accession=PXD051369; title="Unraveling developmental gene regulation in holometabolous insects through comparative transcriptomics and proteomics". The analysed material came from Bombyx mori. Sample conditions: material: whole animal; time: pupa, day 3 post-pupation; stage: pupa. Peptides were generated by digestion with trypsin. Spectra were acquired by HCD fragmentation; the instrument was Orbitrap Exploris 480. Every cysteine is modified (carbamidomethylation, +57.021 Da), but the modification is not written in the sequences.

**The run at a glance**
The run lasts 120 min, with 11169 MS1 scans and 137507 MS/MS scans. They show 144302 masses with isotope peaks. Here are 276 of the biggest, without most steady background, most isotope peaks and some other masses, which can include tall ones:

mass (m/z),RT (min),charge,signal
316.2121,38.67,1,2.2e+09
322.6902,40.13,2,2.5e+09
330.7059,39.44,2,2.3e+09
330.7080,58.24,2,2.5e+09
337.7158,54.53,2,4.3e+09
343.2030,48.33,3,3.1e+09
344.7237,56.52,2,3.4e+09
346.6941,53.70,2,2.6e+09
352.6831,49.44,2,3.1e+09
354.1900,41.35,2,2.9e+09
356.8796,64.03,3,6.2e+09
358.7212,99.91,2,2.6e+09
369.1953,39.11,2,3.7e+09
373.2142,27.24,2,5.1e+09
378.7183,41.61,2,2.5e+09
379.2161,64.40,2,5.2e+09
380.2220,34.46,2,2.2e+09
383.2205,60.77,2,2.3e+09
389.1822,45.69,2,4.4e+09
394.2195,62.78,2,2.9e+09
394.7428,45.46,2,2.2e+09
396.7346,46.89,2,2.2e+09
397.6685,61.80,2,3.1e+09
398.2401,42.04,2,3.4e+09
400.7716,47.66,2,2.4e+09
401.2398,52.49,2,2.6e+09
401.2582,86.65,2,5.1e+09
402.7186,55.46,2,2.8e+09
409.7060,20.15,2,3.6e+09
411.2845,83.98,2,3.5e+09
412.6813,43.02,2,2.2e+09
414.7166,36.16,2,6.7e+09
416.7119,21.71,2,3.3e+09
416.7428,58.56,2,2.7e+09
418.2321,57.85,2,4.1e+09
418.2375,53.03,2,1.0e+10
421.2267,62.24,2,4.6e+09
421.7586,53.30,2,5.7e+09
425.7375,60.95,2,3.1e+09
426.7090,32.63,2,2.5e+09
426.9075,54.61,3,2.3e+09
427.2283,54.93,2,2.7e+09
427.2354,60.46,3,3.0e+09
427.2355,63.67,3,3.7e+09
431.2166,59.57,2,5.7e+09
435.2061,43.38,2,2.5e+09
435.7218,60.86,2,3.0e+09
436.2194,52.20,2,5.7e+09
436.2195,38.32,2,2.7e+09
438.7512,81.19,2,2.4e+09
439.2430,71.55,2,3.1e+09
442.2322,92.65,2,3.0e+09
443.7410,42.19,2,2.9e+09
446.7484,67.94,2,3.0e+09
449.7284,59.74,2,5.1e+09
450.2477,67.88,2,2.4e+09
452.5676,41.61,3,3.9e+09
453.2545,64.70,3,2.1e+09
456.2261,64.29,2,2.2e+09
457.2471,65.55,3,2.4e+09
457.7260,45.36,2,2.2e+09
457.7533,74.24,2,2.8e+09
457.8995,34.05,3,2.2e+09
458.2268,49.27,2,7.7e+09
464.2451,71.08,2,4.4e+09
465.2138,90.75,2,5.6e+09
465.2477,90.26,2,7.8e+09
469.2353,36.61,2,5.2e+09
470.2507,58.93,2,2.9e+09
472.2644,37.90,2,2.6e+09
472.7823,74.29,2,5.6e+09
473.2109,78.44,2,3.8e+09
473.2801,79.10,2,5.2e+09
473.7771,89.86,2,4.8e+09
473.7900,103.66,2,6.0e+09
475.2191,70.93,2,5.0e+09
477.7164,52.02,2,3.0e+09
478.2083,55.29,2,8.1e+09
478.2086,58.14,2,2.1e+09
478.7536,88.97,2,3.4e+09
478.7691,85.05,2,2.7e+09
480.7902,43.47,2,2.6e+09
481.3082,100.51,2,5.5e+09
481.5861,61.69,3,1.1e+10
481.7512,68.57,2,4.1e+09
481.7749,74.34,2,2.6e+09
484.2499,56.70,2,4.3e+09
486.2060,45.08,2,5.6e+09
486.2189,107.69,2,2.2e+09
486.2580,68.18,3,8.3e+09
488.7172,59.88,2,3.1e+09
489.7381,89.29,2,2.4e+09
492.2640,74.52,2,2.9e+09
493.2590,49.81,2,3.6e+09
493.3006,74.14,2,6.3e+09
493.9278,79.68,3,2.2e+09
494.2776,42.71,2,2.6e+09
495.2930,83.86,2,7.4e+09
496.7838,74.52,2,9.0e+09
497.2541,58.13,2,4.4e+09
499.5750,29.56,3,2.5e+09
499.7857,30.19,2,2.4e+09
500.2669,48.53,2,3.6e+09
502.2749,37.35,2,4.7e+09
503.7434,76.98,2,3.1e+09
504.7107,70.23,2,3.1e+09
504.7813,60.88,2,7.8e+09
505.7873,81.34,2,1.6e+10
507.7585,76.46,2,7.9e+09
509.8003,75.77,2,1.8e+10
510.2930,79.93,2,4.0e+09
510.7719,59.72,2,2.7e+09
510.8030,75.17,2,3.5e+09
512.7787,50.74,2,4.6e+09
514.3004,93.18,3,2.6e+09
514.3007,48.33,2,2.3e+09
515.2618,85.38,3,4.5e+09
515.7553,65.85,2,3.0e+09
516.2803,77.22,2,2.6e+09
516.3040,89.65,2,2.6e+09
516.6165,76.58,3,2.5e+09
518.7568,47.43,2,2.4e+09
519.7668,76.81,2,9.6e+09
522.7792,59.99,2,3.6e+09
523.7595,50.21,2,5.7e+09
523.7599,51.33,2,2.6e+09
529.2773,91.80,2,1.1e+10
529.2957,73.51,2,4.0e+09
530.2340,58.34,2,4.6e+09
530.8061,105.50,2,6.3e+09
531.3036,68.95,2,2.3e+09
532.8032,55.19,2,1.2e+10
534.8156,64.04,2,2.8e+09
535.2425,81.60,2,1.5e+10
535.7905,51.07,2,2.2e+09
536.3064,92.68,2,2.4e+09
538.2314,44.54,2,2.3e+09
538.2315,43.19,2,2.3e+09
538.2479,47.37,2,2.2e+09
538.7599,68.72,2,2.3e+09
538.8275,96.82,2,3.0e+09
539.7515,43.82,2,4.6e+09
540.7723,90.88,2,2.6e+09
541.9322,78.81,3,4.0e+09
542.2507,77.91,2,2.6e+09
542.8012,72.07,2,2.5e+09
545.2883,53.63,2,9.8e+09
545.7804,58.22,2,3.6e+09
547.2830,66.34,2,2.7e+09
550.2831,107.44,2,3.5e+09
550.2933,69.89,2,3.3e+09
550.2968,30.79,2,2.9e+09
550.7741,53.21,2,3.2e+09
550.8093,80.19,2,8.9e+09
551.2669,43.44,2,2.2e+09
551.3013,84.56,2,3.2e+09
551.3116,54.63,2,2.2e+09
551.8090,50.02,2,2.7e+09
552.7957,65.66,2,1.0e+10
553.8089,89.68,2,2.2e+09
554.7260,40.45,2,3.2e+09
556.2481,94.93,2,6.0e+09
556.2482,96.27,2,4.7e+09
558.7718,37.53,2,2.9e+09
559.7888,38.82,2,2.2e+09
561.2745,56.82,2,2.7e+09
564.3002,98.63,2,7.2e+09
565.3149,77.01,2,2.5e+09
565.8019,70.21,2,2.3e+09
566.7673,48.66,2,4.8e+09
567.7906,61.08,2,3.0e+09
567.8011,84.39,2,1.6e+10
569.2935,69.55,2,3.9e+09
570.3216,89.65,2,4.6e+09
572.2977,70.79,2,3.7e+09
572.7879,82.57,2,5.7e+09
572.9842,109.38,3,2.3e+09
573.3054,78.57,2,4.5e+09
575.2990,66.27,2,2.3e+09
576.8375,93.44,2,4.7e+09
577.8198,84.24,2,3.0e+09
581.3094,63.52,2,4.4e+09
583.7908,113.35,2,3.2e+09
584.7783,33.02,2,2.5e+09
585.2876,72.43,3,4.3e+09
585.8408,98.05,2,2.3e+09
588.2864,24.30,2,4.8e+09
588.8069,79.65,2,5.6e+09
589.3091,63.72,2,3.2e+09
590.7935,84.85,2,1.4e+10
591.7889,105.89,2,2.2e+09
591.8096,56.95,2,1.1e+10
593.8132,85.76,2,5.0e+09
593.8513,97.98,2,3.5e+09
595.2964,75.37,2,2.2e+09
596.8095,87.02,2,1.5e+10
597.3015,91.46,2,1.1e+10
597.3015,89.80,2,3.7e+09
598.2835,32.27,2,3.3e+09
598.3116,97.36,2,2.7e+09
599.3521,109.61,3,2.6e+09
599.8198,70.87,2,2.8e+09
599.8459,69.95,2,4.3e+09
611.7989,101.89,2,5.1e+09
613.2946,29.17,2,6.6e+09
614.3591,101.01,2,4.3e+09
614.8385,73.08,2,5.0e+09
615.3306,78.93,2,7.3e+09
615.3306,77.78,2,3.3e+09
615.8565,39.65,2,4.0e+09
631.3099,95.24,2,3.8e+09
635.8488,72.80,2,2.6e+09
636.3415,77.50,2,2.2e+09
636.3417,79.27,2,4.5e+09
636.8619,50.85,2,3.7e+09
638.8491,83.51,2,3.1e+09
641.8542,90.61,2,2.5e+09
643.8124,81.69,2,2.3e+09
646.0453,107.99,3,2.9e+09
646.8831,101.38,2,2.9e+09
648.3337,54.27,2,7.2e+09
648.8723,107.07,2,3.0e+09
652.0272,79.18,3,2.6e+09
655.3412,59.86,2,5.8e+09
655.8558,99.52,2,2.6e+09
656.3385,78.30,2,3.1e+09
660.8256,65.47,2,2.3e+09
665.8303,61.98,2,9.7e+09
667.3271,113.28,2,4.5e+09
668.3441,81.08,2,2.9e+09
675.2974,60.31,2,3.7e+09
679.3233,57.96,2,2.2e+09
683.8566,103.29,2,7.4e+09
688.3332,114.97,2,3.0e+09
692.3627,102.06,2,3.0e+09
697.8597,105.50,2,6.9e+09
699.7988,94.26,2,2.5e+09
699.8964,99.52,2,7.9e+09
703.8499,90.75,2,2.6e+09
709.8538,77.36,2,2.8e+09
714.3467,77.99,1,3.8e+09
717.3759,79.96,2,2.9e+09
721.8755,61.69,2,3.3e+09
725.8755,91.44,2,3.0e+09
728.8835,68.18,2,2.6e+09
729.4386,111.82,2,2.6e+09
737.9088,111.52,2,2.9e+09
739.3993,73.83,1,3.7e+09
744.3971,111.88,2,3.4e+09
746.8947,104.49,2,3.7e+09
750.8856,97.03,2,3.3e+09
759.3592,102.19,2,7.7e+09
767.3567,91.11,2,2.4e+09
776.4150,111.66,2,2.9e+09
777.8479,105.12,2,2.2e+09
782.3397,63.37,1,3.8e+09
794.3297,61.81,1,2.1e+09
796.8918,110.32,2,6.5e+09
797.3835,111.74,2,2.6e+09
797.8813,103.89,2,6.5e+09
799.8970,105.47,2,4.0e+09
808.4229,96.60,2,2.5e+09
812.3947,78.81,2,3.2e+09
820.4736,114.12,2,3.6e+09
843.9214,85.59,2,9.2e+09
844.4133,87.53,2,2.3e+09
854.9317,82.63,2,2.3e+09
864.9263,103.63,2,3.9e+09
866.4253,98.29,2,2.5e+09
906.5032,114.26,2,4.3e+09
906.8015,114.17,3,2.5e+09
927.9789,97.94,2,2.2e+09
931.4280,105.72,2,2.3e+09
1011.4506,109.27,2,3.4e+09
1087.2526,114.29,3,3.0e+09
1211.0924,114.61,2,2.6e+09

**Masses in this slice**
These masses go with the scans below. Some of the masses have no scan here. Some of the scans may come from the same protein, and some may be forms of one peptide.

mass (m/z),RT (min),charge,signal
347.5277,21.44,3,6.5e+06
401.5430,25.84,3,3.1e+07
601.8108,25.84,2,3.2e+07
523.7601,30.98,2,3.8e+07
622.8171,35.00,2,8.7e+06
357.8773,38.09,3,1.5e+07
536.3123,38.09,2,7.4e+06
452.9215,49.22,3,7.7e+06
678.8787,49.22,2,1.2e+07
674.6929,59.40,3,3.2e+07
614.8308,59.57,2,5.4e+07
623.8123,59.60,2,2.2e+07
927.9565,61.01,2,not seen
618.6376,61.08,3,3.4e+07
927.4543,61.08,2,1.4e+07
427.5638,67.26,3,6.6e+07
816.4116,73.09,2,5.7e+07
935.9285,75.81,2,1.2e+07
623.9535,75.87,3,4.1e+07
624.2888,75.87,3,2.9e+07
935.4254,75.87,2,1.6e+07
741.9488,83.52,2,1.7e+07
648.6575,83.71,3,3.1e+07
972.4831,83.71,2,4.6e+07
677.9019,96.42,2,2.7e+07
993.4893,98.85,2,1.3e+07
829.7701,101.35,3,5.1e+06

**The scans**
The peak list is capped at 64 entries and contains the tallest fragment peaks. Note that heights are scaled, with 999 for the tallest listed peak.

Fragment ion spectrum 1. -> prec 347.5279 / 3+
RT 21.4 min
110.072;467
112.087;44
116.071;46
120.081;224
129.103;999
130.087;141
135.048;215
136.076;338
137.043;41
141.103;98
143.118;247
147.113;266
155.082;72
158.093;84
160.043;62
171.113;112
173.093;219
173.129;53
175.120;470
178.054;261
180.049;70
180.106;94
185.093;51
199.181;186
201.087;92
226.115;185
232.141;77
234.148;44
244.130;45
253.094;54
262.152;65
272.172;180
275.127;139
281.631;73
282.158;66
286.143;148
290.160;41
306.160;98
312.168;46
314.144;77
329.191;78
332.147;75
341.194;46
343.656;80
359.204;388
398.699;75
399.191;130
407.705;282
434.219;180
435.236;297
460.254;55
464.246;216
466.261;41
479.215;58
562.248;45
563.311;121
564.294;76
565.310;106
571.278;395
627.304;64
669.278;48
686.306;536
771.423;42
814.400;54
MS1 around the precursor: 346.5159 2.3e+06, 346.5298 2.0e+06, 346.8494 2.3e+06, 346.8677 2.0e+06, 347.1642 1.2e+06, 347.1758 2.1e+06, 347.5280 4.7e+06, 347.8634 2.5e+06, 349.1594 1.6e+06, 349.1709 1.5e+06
Marked peaks: Imm-H (110.072) | Imm-R-NH3 (112.087) | y(1)-NH3 (158.093) | y(1) (175.120) | a(2) (199.181) | y(4)^2+ (286.143) | y(2) (306.160) | y(5)^2+ (343.656) | b(6)-H2O^2+ (359.204) | y(6)-H2O^2+ (398.699) | y(6)-NH3^2+ (399.191) | y(6)^2+ (407.705) | y(3) (434.219) | y(7)^2+ (464.246) | y(4) (571.278) | y(5)-NH3 (669.278) | y(5) (686.306) | y(6) (814.400)
What it could be:
1. LLKDHQMR (confidence 99%)

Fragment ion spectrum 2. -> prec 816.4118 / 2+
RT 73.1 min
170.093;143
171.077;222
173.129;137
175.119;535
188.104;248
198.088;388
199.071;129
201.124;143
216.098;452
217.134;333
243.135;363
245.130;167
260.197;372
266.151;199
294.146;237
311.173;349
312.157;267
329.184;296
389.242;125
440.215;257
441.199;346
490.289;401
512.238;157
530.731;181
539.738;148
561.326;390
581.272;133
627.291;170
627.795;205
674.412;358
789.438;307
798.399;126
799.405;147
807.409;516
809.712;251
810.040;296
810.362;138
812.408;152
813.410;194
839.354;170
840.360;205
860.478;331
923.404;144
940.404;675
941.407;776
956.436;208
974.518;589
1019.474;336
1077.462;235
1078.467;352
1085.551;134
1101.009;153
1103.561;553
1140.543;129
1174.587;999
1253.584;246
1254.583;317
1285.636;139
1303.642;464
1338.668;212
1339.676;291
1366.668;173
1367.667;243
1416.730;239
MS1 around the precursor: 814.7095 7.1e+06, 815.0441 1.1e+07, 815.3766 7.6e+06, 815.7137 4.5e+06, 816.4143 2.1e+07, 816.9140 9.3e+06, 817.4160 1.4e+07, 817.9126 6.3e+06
Marked peaks: int SL-CO (173.129) | a(2) (188.104) | b(2)-H2O (198.088) | b(2)-NH3 (199.071) | int SL (201.124) | b(2) (216.098) | int LE (243.135) | y(2) (260.197) | b(3)-H2O (311.173) | b(3)-NH3 (312.157) | b(3) (329.184) | y(3) (389.242) | b(4)-H2O (440.215) | b(4)-NH3 (441.199) | y(4) (490.289) | b(5)-NH3 (512.238) | y(5) (561.326) | y(6) (674.412) | y(7) (789.438) | prec-H2O^2+ (807.409) | y(8) (860.478) | b(9)-H2O (940.404) | b(9)-H2O M+1 (941.407) | y(9) (974.518) | y(10)-H2O (1085.551) | y(10) (1103.561) | y(12)-H2O (1285.636) | y(12) (1303.642) | y(13) (1416.730)
What it could be:
1. QSLEAENADLATELK (confidence 99%)

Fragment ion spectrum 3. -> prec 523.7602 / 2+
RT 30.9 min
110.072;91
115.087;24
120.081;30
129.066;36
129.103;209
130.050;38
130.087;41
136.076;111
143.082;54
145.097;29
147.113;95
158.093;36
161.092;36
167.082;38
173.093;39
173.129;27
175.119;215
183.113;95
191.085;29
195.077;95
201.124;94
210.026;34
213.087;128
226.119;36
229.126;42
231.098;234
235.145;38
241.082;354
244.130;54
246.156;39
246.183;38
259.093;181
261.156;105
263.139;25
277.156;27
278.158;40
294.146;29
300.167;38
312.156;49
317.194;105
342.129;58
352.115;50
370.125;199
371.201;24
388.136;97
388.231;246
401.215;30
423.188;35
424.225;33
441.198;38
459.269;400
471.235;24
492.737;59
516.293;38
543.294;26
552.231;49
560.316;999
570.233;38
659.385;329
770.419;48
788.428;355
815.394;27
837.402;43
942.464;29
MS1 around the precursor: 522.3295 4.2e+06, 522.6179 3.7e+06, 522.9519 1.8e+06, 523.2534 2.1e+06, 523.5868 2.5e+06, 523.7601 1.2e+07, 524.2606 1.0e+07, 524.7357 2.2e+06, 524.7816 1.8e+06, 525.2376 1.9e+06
Marked peaks: int AA-CO (115.087) | int AA (143.082) | int TA-CO (145.097) | y(1)-NH3 (158.093) | int TA (173.093) | int VT-CO (173.129) | y(1) (175.119) | int VT-H2O (183.113) | int VT (201.124) | int TAA-H2O (226.119) | a(2) (231.098) | b(2)-H2O (241.082) | int TAA (244.130) | y(2) (246.156) | b(2) (259.093) | y(3)-NH3 (300.167) | y(3) (317.194) | b(3)-H2O (370.125) | y(4)-NH3 (371.201) | b(3) (388.136) | y(4) (388.231) | y(5) (459.269) | y(6)-NH3 (543.294) | y(6) (560.316) | y(7) (659.385) | y(8)-H2O (770.419) | y(8) (788.428)
What it could be:
1. EEEVTAAAAR (confidence 99%)

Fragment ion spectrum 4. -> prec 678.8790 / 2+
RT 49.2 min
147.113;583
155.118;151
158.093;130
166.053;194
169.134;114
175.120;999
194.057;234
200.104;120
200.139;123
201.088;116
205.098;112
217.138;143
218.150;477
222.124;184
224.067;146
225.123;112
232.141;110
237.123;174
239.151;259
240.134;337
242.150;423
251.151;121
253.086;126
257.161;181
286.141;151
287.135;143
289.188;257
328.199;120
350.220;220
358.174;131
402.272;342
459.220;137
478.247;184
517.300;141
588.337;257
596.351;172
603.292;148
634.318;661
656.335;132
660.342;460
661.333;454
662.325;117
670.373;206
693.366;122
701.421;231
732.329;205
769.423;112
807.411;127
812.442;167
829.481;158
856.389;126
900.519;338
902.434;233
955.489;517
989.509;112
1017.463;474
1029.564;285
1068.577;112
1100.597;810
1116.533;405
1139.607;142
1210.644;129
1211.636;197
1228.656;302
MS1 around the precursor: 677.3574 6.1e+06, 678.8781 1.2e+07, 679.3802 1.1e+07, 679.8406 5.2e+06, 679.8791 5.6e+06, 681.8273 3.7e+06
Marked peaks: y(1) (147.113) | int QA (200.104) | y(2)-H2O (200.139) | int AE (201.088) | y(2) (218.150) | b(2)-H2O (239.151) | b(2)-NH3 (240.134) | int QL (242.150) | b(2) (257.161) | y(3) (289.188) | b(3) (328.199) | y(4) (402.272) | b(9)^2+ (478.247) | y(5) (517.300) | y(6) (588.337) | b(6) (656.335) | y(7) (701.421) | b(7) (769.423) | y(8) (829.481) | y(9) (900.519) | b(9) (955.489) | y(10) (1029.564) | b(10) (1068.577) | y(11) (1100.597) | b(11) (1139.607) | b(12) (1210.644) | y(12)-NH3 (1211.636) | y(12) (1228.656)
What it could be:
1. KQAEAQLADLAAK (confidence 99%)

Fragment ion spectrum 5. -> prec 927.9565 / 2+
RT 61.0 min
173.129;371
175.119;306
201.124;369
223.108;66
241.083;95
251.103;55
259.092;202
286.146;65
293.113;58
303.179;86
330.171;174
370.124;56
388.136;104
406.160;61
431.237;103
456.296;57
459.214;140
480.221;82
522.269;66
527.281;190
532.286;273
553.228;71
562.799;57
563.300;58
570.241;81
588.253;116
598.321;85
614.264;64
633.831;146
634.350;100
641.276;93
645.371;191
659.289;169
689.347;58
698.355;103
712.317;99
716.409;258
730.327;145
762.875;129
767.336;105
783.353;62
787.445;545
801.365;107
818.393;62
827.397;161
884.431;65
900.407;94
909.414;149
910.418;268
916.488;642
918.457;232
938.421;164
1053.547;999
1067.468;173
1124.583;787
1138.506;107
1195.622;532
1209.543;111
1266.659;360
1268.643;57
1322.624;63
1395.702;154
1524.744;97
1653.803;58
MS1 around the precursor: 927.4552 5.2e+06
Marked peaks: a(2) (173.129) | y(1) (175.119) | b(2) (201.124) | int EE-H2O (241.083) | int EE (259.092) | y(2) (303.179) | b(3) (330.171) | int EEE-H2O (370.124) | int EEE (388.136) | y(3) (431.237) | b(4) (459.214) | y(9)^2+ (527.281) | y(4) (532.286) | y(10)^2+ (562.799) | y(10)^2+ M+1 (563.300) | b(5)-H2O (570.241) | b(5) (588.253) | y(11)^2+ (598.321) | y(12)^2+ (633.831) | b(6)-H2O (641.276) | y(5) (645.371) | b(6) (659.289) | y(13)-H2O^2+ (689.347) | y(13)^2+ (698.355) | b(7)-H2O (712.317) | y(6) (716.409) | b(7) (730.327) | y(14)^2+ (762.875) | b(8)-H2O (783.353) | y(7) (787.445) | b(8) (801.365) | y(15)-H2O^2+ (818.393) | y(15)^2+ (827.397) | y(8) (916.488) | prec-H2O^2+ (918.457) | b(9) (938.421) | y(9) (1053.547) | b(10) (1067.468) | y(10) (1124.583) | b(11) (1138.506) | y(11) (1195.622) | b(12) (1209.543) | y(12) (1266.659) | b(13) (1322.624) | y(13) (1395.702) | y(14) (1524.744)
What it could be:
1. SLEEEAAAHEAALTQQR isolated at M+1 (confidence 99%)

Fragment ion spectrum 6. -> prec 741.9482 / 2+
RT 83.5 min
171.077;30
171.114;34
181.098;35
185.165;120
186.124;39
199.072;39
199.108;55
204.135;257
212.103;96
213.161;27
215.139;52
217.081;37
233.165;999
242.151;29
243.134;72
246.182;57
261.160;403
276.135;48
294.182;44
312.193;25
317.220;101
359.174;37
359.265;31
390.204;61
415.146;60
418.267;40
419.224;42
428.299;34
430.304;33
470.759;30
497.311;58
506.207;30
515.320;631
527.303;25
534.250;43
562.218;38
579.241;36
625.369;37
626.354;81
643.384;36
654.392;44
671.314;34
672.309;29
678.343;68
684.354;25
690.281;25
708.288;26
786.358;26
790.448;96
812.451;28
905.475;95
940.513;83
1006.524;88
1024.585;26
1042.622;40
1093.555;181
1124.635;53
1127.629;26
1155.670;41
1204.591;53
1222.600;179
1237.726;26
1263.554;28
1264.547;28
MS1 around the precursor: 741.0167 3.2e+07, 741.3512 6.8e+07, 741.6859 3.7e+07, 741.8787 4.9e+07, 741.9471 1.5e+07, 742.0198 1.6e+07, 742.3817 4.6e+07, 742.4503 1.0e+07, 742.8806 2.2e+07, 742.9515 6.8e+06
Marked peaks: y(2) (246.182) | y(3) (359.265) | y(4) (430.304) | b(8)^2+ (470.759) | b(9)^2+ (527.303) | b(7) (812.451) | b(8) (940.513) | y(9) (1042.622) | b(10) (1124.635) | b(11) (1237.726)
What it could be:
1. KAQLEELQIALVK (confidence 90%)
Probably mixed in: FLESTDFQPTIGK, charge 2, m/z 741.88; its peaks: y(2) (204.135) | b(2) (261.160) | y(3) (317.220) | b(3) (390.204) | y(4) (418.267) | y(5) (515.320) | y(7) (790.448) | y(8) (905.475) | y(9) (1006.524) | y(10) (1093.555) | y(11) (1222.600)

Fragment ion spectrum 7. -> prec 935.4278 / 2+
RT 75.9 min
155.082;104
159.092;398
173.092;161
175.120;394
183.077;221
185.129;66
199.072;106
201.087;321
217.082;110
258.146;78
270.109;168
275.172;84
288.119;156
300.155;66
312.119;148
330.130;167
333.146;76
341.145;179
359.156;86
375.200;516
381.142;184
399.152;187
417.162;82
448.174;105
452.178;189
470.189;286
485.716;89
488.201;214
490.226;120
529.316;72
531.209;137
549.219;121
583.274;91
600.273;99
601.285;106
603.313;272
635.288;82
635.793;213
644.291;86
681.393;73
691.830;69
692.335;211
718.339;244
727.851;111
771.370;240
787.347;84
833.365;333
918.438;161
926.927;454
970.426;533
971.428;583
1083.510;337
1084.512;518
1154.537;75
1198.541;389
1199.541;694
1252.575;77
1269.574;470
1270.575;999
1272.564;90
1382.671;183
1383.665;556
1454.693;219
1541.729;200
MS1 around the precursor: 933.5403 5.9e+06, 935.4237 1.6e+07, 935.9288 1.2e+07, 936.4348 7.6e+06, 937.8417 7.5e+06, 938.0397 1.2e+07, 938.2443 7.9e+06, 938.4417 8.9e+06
Marked peaks: a(2) (173.092) | y(1) (175.120) | b(2)-H2O (183.077) | int AL (185.129) | int ES-H2O (199.072) | b(2) (201.087) | int ES (217.082) | int AES-H2O (270.109) | int AES (288.119) | int LAD (300.155) | b(3)-H2O (312.119) | b(3) (330.130) | int AESA (359.156) | y(3) (375.200) | b(4)-H2O (399.152) | b(4) (417.162) | b(5)-H2O (470.189) | y(8)^2+ (485.716) | b(5) (488.201) | y(4) (490.226) | b(6)-H2O (583.274) | b(6) (601.285) | y(5) (603.313) | y(11)^2+ (635.288) | y(12)^2+ (691.830) | y(6) (718.339) | b(8) (787.347) | y(7) (833.365) | y(8) (970.426) | y(8) M+1 (971.428) | y(9) (1083.510) | y(10) (1198.541) | y(11) (1269.574) | y(12) (1382.671)
What it could be:
1. EAESALADLHDDLDAER (confidence 99%)

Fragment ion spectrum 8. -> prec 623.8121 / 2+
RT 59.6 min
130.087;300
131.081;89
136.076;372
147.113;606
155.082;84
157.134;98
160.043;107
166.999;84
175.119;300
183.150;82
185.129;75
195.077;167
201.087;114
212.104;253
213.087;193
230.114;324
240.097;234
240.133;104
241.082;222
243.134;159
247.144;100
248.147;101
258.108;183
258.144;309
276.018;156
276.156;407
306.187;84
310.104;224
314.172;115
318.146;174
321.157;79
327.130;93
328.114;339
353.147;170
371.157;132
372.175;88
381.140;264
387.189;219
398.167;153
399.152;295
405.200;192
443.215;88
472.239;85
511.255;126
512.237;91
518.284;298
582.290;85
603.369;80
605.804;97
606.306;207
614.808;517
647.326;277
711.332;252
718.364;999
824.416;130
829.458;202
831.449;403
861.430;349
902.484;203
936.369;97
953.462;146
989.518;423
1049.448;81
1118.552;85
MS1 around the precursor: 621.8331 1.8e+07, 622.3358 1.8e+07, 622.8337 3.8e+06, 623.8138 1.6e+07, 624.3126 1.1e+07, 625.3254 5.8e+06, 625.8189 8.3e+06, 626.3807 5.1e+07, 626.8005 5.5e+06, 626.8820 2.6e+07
Marked peaks: y(1)-NH3 (130.087) | y(1) (147.113) | int AI-CO (157.134) | int AI (185.129) | int AE (201.087) | a(2) (230.114) | b(2)-H2O (240.097) | b(2)-NH3 (241.082) | int EL (243.134) | b(2) (258.108) | y(2)-H2O (258.144) | y(2) (276.156) | int IAE (314.172) | b(3)-H2O (327.130) | b(3)-NH3 (328.114) | int ELE (372.175) | y(3)-H2O (387.189) | b(4)-H2O (398.167) | b(4)-NH3 (399.152) | y(3) (405.200) | int AELE (443.215) | b(5)-H2O (511.255) | b(5)-NH3 (512.237) | y(4) (518.284) | b(6)-H2O (582.290) | prec-H2O^2+ (614.808) | y(5) (647.326) | b(7)-H2O (711.332) | y(6) (718.364) | b(8)-H2O (824.416) | y(7) (831.449) | y(8) (902.484) | b(9)-H2O (953.462) | y(9) (989.518) | y(10) (1118.552)
What it could be:
1. QESAIAELEEK (confidence 99%)

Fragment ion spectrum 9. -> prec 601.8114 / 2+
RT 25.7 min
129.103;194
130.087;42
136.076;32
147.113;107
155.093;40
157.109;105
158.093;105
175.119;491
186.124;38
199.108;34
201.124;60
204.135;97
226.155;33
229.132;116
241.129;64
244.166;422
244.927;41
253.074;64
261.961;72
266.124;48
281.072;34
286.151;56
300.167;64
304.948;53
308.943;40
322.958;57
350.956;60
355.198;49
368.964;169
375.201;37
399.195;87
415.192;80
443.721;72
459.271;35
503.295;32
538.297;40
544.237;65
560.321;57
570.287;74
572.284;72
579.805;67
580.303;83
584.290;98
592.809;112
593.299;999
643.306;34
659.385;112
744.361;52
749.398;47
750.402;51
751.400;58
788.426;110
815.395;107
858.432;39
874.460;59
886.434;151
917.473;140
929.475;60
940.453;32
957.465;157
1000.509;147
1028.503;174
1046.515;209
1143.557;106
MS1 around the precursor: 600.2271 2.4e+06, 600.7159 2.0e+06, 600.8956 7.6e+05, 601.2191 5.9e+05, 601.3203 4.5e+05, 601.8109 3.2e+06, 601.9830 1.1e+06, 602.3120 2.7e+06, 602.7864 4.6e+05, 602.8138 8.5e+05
Compared with scan 3, the neutral mass is about 156.10 Da heavier. Shared peaks include scan 3's y(1), y(5), y(6), y(7) and y(8). Moved by the same mass: scan 3's b(2) to 415.192 (b(3) here), b(3) to 544.237 (b(4) here).
Marked peaks: y(1)-H2O (157.109) | y(1)-NH3 (158.093) | y(1) (175.119) | int VT (201.124) | y(2)-NH3 (229.132) | b(2) (286.151) | y(3)-NH3 (300.167) | b(7)-H2O^2+ (399.195) | b(3) (415.192) | b(8)^2+ (443.721) | y(5) (459.271) | b(4) (544.237) | y(6) (560.321) | prec-H2O^2+ (592.809) | prec-NH3^2+ (593.299) | b(5) (643.306) | y(7) (659.385) | b(6) (744.361) | y(8) (788.426) | b(7) (815.395) | a(8) (858.432) | b(8) (886.434) | y(9) (917.473) | a(9) (929.475) | b(9)-NH3 (940.453) | b(9) (957.465) | a(10) (1000.509) | b(10) (1028.503) | y(10) (1046.515)
What it could be:
1. REEEVTAAAAR (confidence 99%)

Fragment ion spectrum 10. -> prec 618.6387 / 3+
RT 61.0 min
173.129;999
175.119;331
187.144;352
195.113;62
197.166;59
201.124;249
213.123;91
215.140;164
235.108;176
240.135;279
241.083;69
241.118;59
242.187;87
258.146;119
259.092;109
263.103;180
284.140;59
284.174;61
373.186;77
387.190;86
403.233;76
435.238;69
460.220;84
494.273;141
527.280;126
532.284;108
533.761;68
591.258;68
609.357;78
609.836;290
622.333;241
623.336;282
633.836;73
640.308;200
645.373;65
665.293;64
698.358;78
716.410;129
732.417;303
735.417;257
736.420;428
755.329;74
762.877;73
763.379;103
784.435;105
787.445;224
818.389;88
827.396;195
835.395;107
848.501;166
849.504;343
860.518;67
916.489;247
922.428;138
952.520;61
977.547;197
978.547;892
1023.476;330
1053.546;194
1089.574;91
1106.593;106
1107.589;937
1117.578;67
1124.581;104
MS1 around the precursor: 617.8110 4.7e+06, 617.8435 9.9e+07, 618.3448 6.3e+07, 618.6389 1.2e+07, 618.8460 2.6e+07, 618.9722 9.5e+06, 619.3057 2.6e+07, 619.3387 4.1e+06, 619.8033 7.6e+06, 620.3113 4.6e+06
Marked peaks: a(2) (173.129) | y(1) (175.119) | b(2) (201.124) | y(9)^2+ (527.280) | y(4) (532.284) | y(12)^2+ (633.836) | y(5) (645.373) | y(13)^2+ (698.358) | y(6) (716.410) | y(14)^2+ (762.877) | y(14)^2+ M+1 (763.379) | y(7) (787.445) | y(15)-H2O^2+ (818.389) | y(15)^2+ (827.396) | y(8) (916.489) | y(9) (1053.546) | y(10) (1124.581)
What it could be:
1. SLEEEAAAHEAALTQQR (confidence 99%)

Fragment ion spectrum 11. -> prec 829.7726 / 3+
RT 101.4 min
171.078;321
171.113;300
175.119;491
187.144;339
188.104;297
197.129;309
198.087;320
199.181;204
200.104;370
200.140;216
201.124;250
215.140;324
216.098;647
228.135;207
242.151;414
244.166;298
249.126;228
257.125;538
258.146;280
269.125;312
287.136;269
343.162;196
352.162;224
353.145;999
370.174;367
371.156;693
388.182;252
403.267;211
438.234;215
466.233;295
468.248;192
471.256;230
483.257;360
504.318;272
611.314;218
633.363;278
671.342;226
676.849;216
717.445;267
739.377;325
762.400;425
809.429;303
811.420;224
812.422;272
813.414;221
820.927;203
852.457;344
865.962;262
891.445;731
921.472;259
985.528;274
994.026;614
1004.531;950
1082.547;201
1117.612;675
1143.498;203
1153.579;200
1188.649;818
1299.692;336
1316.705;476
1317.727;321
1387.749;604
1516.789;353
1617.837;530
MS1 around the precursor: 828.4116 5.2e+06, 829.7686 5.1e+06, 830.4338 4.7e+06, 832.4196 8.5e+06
Marked peaks: int IG (171.113) | int TI-CO (187.144) | a(2) (188.104) | int TI-H2O (197.129) | b(2)-H2O (198.087) | int AQ (200.104) | int TI (215.140) | b(2) (216.098) | int QL (242.151) | int GAQ (257.125) | y(2)-NH3 (258.146) | b(3)-H2O (269.125) | b(3) (287.136) | b(4)-H2O (370.174) | b(4)-NH3 (371.156) | b(4) (388.182) | y(3) (403.267) | b(5)-H2O (483.257) | y(4) (504.318) | b(7)-H2O (611.314) | y(5) (633.363) | b(8)-H2O (739.377) | y(6) (762.400) | y(14)^2+ (809.429) | b(9)-H2O (852.457) | y(15)^2+ (865.962) | y(7) (891.445) | y(16)-NH3^2+ (921.472) | y(18)^2+ (994.026) | y(8) (1004.531) | b(11)-H2O (1082.547) | y(9) (1117.612) | b(12)-H2O (1153.579) | y(10) (1188.649) | y(11)-NH3 (1299.692) | y(11) (1316.705) | y(12) (1387.749) | y(13) (1516.789) | y(14) (1617.837)
What it could be:
1. QSATIGAQLTEAQALLEEETKQK (confidence 99%)

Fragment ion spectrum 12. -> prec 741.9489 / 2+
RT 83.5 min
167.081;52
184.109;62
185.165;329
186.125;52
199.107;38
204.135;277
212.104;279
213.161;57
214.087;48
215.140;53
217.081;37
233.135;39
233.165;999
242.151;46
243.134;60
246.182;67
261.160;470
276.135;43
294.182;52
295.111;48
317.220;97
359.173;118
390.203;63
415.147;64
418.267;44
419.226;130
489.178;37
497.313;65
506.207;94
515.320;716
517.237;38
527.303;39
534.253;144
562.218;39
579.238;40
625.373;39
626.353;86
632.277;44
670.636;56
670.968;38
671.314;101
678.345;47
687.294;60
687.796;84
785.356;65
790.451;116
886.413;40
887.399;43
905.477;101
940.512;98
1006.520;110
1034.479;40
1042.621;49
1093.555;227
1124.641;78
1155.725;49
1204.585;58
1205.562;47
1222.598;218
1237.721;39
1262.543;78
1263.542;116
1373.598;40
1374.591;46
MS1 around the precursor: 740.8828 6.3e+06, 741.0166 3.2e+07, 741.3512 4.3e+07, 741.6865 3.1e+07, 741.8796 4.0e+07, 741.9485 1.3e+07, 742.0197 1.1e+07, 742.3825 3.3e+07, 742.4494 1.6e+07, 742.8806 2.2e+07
The same precursor as scan 6 and at about the same time. Recurring here: that scan's b(8), b(9)^2+, b(10), b(11), y(2) and y(9).
Marked peaks: y(2) (246.182) | b(9)^2+ (527.303) | b(8) (940.512) | y(9) (1042.621) | b(10) (1124.641) | b(11) (1237.721)
What it could be:
1. KAQLEELQIALVK (confidence 90%)
Probably mixed in: FLESTDFQPTIGK, charge 2, m/z 741.88; its peaks: y(2) (204.135) | b(2) (261.160) | y(3) (317.220) | b(3) (390.203) | y(4) (418.267) | y(5) (515.320) | y(7) (790.451) | y(8) (905.477) | y(9) (1006.520) | y(10) (1093.555) | y(11) (1222.598)

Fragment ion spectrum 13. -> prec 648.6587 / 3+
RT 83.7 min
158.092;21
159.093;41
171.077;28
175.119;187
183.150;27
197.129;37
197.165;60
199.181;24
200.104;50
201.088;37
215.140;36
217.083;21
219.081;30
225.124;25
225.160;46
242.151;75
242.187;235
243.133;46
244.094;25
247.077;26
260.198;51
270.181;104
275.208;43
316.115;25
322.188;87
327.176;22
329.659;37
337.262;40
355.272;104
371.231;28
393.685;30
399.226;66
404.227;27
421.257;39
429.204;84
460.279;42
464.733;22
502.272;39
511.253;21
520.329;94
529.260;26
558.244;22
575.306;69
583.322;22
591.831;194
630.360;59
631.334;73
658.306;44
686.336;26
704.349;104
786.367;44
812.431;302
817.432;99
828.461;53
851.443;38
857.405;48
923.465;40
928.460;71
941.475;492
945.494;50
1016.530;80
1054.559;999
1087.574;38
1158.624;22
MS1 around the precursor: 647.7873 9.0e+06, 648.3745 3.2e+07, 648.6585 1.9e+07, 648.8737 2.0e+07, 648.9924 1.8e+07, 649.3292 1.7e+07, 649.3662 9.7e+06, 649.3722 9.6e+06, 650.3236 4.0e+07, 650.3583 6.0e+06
Marked peaks: b(2)-NH3 (225.124) | b(2) (242.151) | y(2)-H2O (242.187) | y(2) (260.198) | y(3)-H2O (371.231) | y(4) (460.279) | y(8)-NH3^2+ (464.733) | b(5)-H2O (511.253) | b(5) (529.260) | y(5) (575.306) | b(6) (658.306) | y(6)-H2O (686.336) | y(6) (704.349) | b(7) (786.367) | y(7) (817.432) | b(8) (857.405) | y(8)-NH3 (928.460) | y(8) (945.494) | y(9) (1016.530) | y(10) (1087.574)
What it could be:
1. LQSEAEQAAAQLEDAELK (confidence 99%)

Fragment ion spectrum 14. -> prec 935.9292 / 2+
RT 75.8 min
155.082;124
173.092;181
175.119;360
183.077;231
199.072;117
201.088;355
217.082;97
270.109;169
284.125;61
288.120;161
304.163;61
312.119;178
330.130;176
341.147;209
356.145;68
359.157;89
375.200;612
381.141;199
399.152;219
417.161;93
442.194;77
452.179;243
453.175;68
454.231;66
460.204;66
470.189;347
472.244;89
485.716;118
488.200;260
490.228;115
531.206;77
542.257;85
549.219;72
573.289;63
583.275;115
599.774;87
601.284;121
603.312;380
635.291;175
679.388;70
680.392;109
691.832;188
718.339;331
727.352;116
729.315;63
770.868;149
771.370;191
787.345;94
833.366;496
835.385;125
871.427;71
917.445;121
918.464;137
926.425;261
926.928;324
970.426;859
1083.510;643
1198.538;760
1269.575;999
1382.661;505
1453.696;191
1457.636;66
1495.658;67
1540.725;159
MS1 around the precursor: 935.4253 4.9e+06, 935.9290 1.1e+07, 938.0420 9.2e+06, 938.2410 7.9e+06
Marked peaks: a(2) (173.092) | y(1) (175.119) | b(2)-H2O (183.077) | int ES-H2O (199.072) | b(2) (201.088) | int ES (217.082) | int AES-H2O (270.109) | int AES (288.120) | y(2) (304.163) | b(3)-H2O (312.119) | b(3) (330.130) | int AESA (359.157) | y(3) (375.200) | b(4)-H2O (399.152) | b(4) (417.161) | a(5) (460.204) | b(5)-H2O (470.189) | y(8)^2+ (485.716) | b(5) (488.200) | y(4) (490.228) | y(9)^2+ (542.257) | a(6) (573.289) | b(6)-H2O (583.275) | y(10)^2+ (599.774) | b(6) (601.284) | y(5) (603.312) | y(11)^2+ (635.291) | y(12)^2+ (691.832) | y(6) (718.339) | y(13)^2+ (727.352) | y(14)^2+ (770.868) | y(14)^2+ M+1 (771.370) | b(8) (787.345) | y(7) (833.366) | y(15)^2+ (835.385) | prec-H2O^2+ (926.425) | prec-H2O^2+ M+1 (926.928) | y(8) (970.426) | y(9) (1083.510) | y(10) (1198.538) | y(11) (1269.575) | y(12) (1382.661) | y(13) (1453.696) | b(14) (1495.658) | y(14) (1540.725)
What it could be:
1. EAESALADLHDDLDAER isolated at M+1 (confidence 99%)

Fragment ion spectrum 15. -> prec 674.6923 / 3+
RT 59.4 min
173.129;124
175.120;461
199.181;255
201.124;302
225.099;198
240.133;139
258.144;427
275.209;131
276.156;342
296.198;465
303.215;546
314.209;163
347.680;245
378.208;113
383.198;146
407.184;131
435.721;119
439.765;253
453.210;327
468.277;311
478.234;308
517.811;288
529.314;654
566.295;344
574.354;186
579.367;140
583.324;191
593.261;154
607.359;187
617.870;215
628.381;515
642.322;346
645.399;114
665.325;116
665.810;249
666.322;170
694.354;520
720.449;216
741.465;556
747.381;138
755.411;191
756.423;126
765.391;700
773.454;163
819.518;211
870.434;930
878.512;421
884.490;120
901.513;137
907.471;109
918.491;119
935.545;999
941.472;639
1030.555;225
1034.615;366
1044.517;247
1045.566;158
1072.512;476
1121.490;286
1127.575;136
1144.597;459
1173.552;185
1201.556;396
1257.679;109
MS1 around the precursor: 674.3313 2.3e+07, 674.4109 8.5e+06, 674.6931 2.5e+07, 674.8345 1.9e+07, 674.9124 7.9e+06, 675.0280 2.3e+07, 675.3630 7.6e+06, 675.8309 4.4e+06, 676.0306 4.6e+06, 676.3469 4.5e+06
Marked peaks: b(2) (225.099) | y(2) (275.209) | b(6)^2+ (347.680) | b(7)^2+ (383.198) | b(4) (453.210) | b(5) (566.295) | y(5) (645.399) | b(6) (694.354) | b(7)-H2O (747.381) | y(6)-NH3 (756.423) | b(7) (765.391) | y(6) (773.454) | y(7)-NH3 (884.490) | y(7) (901.513) | y(8) (1030.555) | y(9)-NH3 (1127.575) | y(9) (1144.597) | y(10) (1257.679)
What it could be:
1. HSLDLQALNEQQEQLKK (confidence 99%)
Probably mixed in: LSIVGHLVPEKR, charge 2, m/z 674.41; its peaks: y(1) (175.120) | b(2) (201.124) | y(2) (303.215) | b(3) (314.209) | y(4) (529.314) | b(6) (607.359) | y(5) (628.381) | y(6) (741.465) | y(8) (935.545) | y(9) (1034.615)

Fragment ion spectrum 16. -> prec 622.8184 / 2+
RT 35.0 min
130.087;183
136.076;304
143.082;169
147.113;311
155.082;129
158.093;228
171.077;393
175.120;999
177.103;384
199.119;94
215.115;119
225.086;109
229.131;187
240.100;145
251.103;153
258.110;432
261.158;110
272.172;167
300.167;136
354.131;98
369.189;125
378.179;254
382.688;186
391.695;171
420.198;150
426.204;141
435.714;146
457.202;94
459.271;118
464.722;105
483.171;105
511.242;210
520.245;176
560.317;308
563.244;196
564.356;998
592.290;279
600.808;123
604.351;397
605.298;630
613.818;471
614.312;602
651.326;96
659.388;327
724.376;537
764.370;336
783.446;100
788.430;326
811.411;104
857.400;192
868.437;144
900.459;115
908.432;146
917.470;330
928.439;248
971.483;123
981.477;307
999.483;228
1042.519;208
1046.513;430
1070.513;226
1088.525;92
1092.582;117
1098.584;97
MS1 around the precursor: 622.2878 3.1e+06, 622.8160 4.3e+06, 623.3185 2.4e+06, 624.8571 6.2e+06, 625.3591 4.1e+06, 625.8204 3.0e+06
Relative to scan 9, the neutral mass is about 42.01 Da heavier. Recurring here: that scan's y(1), y(5), y(6), y(7), y(8), y(9) and y(10). Shifted by that mass, divided by the ion's charge: scan 9's b(3) to 457.202, b(7) to 857.400, b(8) to 928.439, b(8)^2+ to 464.722, b(9) to 999.483.
Marked peaks: y(1)-NH3 (158.093) | y(1) (175.120) | b(1) (199.119) | y(2)-NH3 (229.131) | a(2) (300.167) | b(7)-H2O^2+ (420.198) | b(3) (457.202) | y(5) (459.271) | b(8)^2+ (464.722) | y(6) (560.317) | prec-H2O^2+ (613.818) | y(7) (659.388) | y(8) (788.430) | b(7) (857.400) | y(9) (917.470) | b(8) (928.439) | a(9) (971.483) | b(9)-H2O (981.477) | b(9) (999.483) | a(10) (1042.519) | y(10) (1046.513) | b(10) (1070.513)
What it could be:
1. (+42.01)-REEEVTAAAAR (confidence 85%)
2. something else (confidence 15%)

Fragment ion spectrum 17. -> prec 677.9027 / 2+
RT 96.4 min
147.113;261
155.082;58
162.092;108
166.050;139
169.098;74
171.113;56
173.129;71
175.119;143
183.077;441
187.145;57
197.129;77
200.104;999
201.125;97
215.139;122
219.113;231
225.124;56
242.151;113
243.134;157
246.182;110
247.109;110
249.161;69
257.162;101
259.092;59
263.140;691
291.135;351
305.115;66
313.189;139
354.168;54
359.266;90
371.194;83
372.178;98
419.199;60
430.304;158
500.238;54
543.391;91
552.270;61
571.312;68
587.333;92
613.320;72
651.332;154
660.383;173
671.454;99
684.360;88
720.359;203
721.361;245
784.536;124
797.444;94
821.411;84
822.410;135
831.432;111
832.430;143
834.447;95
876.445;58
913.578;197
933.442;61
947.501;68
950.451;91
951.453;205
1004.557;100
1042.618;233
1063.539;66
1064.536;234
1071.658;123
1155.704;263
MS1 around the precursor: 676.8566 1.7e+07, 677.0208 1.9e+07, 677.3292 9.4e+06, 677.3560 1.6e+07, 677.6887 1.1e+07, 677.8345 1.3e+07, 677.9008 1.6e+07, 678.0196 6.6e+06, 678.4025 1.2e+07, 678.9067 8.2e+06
Against scan 6, this peptide measures about 128.09 Da lighter. Recurring here: scan 6's y(2), y(3), y(4) and y(9). Shifted by that mass: that scan's b(7) to 684.360 (b(6) here).
Marked peaks: y(1) (147.113) | b(2)-NH3 (183.077) | b(2) (200.104) | y(2) (246.182) | b(3) (313.189) | int LEE-H2O (354.168) | y(3) (359.266) | int QLE (371.194) | int LEE (372.178) | y(4) (430.304) | int QLEE (500.238) | y(5) (543.391) | y(6) (671.454) | b(6) (684.360) | y(7) (784.536) | y(8) (913.578) | y(9) (1042.618) | y(10) (1155.704)
What it could be:
1. AQLEELQIALVK (confidence 99%)

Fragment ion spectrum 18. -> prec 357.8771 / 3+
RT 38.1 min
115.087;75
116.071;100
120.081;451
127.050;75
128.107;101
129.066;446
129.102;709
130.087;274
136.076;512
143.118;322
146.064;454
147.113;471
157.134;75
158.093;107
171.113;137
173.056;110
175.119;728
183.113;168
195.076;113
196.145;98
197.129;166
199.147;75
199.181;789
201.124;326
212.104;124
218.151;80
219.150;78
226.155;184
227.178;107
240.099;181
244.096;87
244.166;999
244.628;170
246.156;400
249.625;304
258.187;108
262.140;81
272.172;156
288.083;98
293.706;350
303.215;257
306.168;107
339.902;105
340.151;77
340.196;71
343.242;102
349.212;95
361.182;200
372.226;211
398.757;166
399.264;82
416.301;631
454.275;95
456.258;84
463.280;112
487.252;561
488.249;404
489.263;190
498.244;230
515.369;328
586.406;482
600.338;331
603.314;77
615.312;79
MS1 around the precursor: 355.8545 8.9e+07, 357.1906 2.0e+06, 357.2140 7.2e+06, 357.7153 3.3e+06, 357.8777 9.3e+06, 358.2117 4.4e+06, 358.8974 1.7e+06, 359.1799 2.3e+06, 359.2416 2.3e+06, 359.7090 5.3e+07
Marked peaks: y(1)-NH3 (158.093) | y(1) (175.119) | b(2)-H2O (240.099) | y(4)^2+ (258.187) | y(5)^2+ (293.706) | y(2) (303.215) | y(6)^2+ (343.242) | y(7)-H2O^2+ (398.757) | y(3) (416.301) | y(8)-NH3^2+ (463.280) | y(4) (515.369) | y(5) (586.406)
What it could be:
1. EQEVAVLKR (confidence 99%)

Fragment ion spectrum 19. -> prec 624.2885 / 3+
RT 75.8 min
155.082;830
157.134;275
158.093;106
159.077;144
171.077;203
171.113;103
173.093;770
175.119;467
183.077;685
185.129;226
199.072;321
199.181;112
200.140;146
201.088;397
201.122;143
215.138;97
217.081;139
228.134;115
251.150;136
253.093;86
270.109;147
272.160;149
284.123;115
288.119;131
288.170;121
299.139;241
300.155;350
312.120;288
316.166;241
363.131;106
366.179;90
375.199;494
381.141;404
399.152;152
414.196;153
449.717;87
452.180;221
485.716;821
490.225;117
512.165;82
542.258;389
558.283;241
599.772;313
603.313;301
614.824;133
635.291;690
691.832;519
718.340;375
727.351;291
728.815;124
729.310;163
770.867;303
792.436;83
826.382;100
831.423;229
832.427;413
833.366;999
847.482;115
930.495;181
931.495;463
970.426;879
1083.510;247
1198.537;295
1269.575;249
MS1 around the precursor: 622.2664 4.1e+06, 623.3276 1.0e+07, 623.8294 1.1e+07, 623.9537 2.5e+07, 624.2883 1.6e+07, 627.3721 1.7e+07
Marked peaks: int AL-CO (157.134) | y(1)-NH3 (158.093) | int SA (159.077) | a(2) (173.093) | y(1) (175.119) | b(2)-H2O (183.077) | int AL (185.129) | int ES-H2O (199.072) | b(2) (201.088) | int ES (217.081) | int LH (251.150) | int HD (253.093) | int AES-H2O (270.109) | int SAL (272.160) | int AES (288.119) | int LAD (300.155) | b(3)-H2O (312.120) | int DLH (366.179) | y(3) (375.199) | b(4)-H2O (399.152) | y(8)^2+ (485.716) | y(4) (490.225) | y(9)^2+ (542.258) | y(10)^2+ (599.772) | y(5) (603.313) | y(11)^2+ (635.291) | y(12)^2+ (691.832) | y(6) (718.340) | y(13)^2+ (727.351) | y(14)^2+ (770.867) | y(15)-H2O^2+ (826.382) | y(7) (833.366) | y(8) (970.426) | y(9) (1083.510) | y(10) (1198.537) | y(11) (1269.575)
What it could be:
1. EAESALADLHDDLDAER isolated at M+1 (confidence 99%)

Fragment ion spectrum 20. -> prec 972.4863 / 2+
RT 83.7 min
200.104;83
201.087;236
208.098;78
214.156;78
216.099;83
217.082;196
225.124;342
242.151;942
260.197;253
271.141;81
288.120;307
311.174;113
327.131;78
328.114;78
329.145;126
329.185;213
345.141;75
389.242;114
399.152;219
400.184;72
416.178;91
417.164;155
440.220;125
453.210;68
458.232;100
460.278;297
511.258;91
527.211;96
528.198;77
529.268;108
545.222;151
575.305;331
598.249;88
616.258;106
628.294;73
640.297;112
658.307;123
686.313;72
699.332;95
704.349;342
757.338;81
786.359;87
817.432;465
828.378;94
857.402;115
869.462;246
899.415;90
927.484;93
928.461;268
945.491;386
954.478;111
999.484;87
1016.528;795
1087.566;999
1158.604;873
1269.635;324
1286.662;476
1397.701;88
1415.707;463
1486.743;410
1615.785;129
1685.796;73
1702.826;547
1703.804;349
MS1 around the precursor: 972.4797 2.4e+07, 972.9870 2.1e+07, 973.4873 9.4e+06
The same neutral mass as scan 13, in a different charge state and at about the same time. The peaks in common include that scan's y(2), y(4), y(5), y(6), y(7), y(8), y(9) and y(10).
Marked peaks: int QA (200.104) | int EA (201.087) | a(2) (214.156) | int QS (216.099) | int SE (217.082) | b(2)-NH3 (225.124) | b(2) (242.151) | y(2) (260.197) | int QAA (271.141) | int SEA (288.120) | b(3)-H2O (311.174) | int QSE-H2O (327.131) | int AEQ (329.145) | b(3) (329.185) | int QSE (345.141) | y(3) (389.242) | int AEQA (400.184) | int QSEA (416.178) | int SEAE (417.164) | b(4)-H2O (440.220) | y(4) (460.278) | b(5)-H2O (511.258) | b(5) (529.268) | y(5) (575.305) | b(6)-H2O (640.297) | b(6) (658.307) | y(6) (704.349) | b(7) (786.359) | y(7) (817.432) | b(8) (857.402) | y(8)-H2O (927.484) | y(8)-NH3 (928.461) | y(8) (945.491) | b(10) (999.484) | y(9) (1016.528) | y(10) (1087.566) | y(11) (1158.604) | y(12)-NH3 (1269.635) | y(12) (1286.662) | y(13)-H2O (1397.701) | y(13) (1415.707) | y(14) (1486.743) | y(15) (1615.785) | y(16)-NH3 (1685.796) | y(16) (1702.826)
What it could be:
1. LQSEAEQAAAQLEDAELK (confidence 99%)

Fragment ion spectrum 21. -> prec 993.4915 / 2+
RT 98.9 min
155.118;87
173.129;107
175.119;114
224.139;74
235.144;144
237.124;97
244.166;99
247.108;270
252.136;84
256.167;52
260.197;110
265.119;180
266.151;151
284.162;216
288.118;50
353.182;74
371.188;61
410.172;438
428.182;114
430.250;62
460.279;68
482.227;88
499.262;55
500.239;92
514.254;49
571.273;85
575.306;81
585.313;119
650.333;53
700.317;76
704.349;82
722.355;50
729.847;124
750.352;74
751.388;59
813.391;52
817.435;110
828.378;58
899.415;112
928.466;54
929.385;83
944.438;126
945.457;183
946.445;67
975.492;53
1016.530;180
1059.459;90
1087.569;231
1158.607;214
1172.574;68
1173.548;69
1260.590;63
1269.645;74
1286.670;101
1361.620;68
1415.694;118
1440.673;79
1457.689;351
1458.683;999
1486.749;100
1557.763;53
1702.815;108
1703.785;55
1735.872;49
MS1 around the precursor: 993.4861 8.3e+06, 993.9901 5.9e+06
Compared with scan 20, this peptide measures about 42.01 Da heavier. Shared peaks include that scan's y(7), y(9), y(10), y(11), y(12), y(13), y(14) and y(16). Moved by the same mass: that scan's b(2) to 284.162, b(5) to 571.273, b(6) to 700.317, b(7) to 828.378, b(8) to 899.415.
Marked peaks: a(2) (256.167) | y(2) (260.197) | b(2)-H2O (266.151) | b(2) (284.162) | int SEA (288.118) | b(3)-H2O (353.182) | y(4) (460.279) | b(4)-H2O (482.227) | b(4) (500.239) | b(5) (571.273) | y(5) (575.306) | b(6) (700.317) | y(6) (704.349) | y(7) (817.435) | b(7) (828.378) | b(8) (899.415) | y(8)-NH3 (928.466) | y(9) (1016.530) | y(10) (1087.569) | y(11) (1158.607) | y(12)-NH3 (1269.645) | y(12) (1286.670) | y(13) (1415.694) | y(14) (1486.749) | y(16) (1702.815)
What it could be:
1. (+42.01)-LQSEAEQAAAQLEDAELK (confidence 85%)
2. something else (confidence 15%)

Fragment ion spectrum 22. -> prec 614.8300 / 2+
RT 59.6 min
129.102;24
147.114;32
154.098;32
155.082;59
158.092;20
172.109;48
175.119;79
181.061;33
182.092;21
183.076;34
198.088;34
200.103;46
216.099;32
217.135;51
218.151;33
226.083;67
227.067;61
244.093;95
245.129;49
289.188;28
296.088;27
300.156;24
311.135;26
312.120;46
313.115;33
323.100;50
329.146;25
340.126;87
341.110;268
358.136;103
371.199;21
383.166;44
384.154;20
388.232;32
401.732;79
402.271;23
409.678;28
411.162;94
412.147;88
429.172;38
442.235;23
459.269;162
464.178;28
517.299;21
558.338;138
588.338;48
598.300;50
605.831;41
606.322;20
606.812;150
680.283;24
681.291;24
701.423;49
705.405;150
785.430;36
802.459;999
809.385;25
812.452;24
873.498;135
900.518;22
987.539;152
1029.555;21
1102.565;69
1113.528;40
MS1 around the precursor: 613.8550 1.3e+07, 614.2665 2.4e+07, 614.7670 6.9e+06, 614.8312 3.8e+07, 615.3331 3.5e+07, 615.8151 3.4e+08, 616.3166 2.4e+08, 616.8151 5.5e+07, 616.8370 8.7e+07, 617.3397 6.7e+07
Relative to scan 4, this peptide measures about 128.10 Da lighter. Recurring here: scan 4's y(2), y(3), y(4), y(5), y(6), y(7), y(9) and y(10). Moved by the same mass: that scan's b(3) to 200.103 (b(2) here).
Marked peaks: y(1)-H2O (129.102) | y(1) (147.114) | a(2) (172.109) | b(2)-H2O (182.092) | b(2)-NH3 (183.076) | b(2) (200.103) | y(2) (218.151) | y(3) (289.188) | b(3)-H2O (311.135) | b(3)-NH3 (312.120) | b(3) (329.146) | y(4) (402.271) | y(5) (517.299) | y(6) (588.338) | prec-H2O^2+ (605.831) | prec-NH3^2+ (606.322) | y(7) (701.423) | b(8)-H2O (809.385) | y(8)-NH3 (812.452) | y(9) (900.518) | y(10) (1029.555)
What it could be:
1. QAEAQLADLAAK (confidence 90%)
Probably mixed in: QDNAPFVANVR, charge 2, m/z 615.82; its peaks: y(1) (175.119) | b(2) (244.093) | b(3) (358.136) | y(3) (388.232) | b(4) (429.172) | y(4) (459.269) | y(5) (558.338) | y(6) (705.405) | y(7) (802.459) | y(8) (873.498) | y(9) (987.539) | y(10) (1102.565)

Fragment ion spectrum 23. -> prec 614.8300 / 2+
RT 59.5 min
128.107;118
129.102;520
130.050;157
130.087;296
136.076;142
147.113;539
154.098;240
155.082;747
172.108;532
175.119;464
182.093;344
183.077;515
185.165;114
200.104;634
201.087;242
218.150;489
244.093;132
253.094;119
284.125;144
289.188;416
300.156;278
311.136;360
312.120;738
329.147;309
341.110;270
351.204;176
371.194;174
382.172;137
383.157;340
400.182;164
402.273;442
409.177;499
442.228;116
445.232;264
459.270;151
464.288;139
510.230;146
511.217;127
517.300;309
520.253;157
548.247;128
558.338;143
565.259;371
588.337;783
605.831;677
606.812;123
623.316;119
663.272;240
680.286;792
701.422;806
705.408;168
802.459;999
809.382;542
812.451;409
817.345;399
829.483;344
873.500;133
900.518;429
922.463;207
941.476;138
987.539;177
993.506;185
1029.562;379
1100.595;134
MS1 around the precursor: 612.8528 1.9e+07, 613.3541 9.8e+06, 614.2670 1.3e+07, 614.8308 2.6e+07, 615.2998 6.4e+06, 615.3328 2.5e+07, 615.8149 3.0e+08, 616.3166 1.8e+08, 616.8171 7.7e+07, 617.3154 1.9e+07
Same precursor as scan 22 and at about the same time. The peaks in common include that scan's y(2), y(3), y(4), y(5), y(6), y(7), y(9) and y(10).
Marked peaks: y(1)-H2O (129.102) | y(1)-NH3 (130.087) | y(1) (147.113) | a(2) (172.108) | b(2)-H2O (182.093) | b(2)-NH3 (183.077) | b(2) (200.104) | int AE (201.087) | y(2) (218.150) | y(3) (289.188) | int LAD (300.156) | b(3)-H2O (311.136) | b(3)-NH3 (312.120) | b(3) (329.147) | int ADLA (371.194) | b(4)-H2O (382.172) | b(4)-NH3 (383.157) | b(4) (400.182) | y(4) (402.273) | int EAQL (442.228) | b(5)-H2O (510.230) | b(5)-NH3 (511.217) | y(5) (517.300) | y(6) (588.337) | prec-H2O^2+ (605.831) | b(6)-H2O (623.316) | y(7) (701.422) | b(8)-H2O (809.382) | y(8)-NH3 (812.451) | y(8) (829.483) | y(9) (900.518) | b(9)-H2O (922.463) | b(10)-H2O (993.506) | y(10) (1029.562) | y(11) (1100.595)
What it could be:
1. QAEAQLADLAAK (confidence 99%)
Probably mixed in: QDNAPFVANVR, charge 2, m/z 615.82; its peaks: y(1) (175.119) | b(2) (244.093) | y(4) (459.270) | y(5) (558.338) | y(6) (705.408) | y(7) (802.459) | y(8) (873.500) | y(9) (987.539)

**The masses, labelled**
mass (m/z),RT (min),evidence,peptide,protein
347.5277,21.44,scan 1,LLKDHQMR,"Myosin heavy chain, non-muscle (A0A8R2QZ55)"
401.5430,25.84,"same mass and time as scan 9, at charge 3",REEEVTAAAAR,"Myosin heavy chain, non-muscle (A0A8R2QZ55)"
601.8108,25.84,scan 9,REEEVTAAAAR,"Myosin heavy chain, non-muscle (A0A8R2QZ55)"
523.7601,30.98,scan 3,EEEVTAAAAR,"Myosin heavy chain, non-muscle (A0A8R2QZ55)"
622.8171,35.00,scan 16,(+42.01)-REEEVTAAAAR,"Myosin heavy chain, non-muscle (A0A8R2QZ55)"
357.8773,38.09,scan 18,EQEVAVLKR,"Myosin heavy chain, non-muscle (A0A8R2QZ55)"
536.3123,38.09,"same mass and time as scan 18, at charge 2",EQEVAVLKR,"Myosin heavy chain, non-muscle (A0A8R2QZ55)"
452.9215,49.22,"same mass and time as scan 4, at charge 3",KQAEAQLADLAAK,"Myosin heavy chain, non-muscle (A0A8R2QZ55)"
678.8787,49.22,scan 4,KQAEAQLADLAAK,"Myosin heavy chain, non-muscle (A0A8R2QZ55)"
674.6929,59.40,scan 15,HSLDLQALNEQQEQLKK,"Myosin heavy chain, non-muscle (A0A8R2QZ55)"
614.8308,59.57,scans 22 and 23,QAEAQLADLAAK,"Myosin heavy chain, non-muscle (A0A8R2QZ55)"
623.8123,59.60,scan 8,QESAIAELEEK,"Myosin heavy chain, non-muscle (A0A8R2QZ55)"
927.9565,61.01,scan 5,SLEEEAAAHEAALTQQR isolated at M+1,"Myosin heavy chain, non-muscle (A0A8R2QZ55)"
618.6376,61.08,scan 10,SLEEEAAAHEAALTQQR,"Myosin heavy chain, non-muscle (A0A8R2QZ55)"
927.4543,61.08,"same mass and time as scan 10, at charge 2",SLEEEAAAHEAALTQQR,"Myosin heavy chain, non-muscle (A0A8R2QZ55)"
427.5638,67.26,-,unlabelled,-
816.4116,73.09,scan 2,QSLEAENADLATELK,"Myosin heavy chain, non-muscle (A0A8R2QZ55)"
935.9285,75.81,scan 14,EAESALADLHDDLDAER isolated at M+1,"Myosin heavy chain, non-muscle (A0A8R2QZ55)"
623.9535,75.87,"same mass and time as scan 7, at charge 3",EAESALADLHDDLDAER,"Myosin heavy chain, non-muscle (A0A8R2QZ55)"
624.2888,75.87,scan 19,EAESALADLHDDLDAER isolated at M+1,"Myosin heavy chain, non-muscle (A0A8R2QZ55)"
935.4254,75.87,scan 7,EAESALADLHDDLDAER,"Myosin heavy chain, non-muscle (A0A8R2QZ55)"
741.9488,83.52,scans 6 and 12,KAQLEELQIALVK,"Myosin heavy chain, non-muscle (A0A8R2QZ55)"
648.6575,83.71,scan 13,LQSEAEQAAAQLEDAELK,"Myosin heavy chain, non-muscle (A0A8R2QZ55)"
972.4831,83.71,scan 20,LQSEAEQAAAQLEDAELK,"Myosin heavy chain, non-muscle (A0A8R2QZ55)"
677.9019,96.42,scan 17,AQLEELQIALVK,"Myosin heavy chain, non-muscle (A0A8R2QZ55)"
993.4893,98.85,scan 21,(+42.01)-LQSEAEQAAAQLEDAELK,"Myosin heavy chain, non-muscle (A0A8R2QZ55)"
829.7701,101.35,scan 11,QSATIGAQLTEAQALLEEETKQK,"Myosin heavy chain, non-muscle (A0A8R2QZ55)"

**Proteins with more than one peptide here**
- Scans 1, 2, 3, 4, 5, 6, 7, 8, 9, 10, 11, 12, 13, 14, 15, 16, 17, 18, 19, 20, 21, 22 and 23: 15 peptides of Myosin heavy chain, non-muscle (A0A8R2QZ55). These scans cover residues 1029-1047, 1072-1095, 1112-1128, 1170-1195, 1198-1214, 1224-1238, 1252-1264, 1282-1299 and 1306-1328 of its 1970 residues.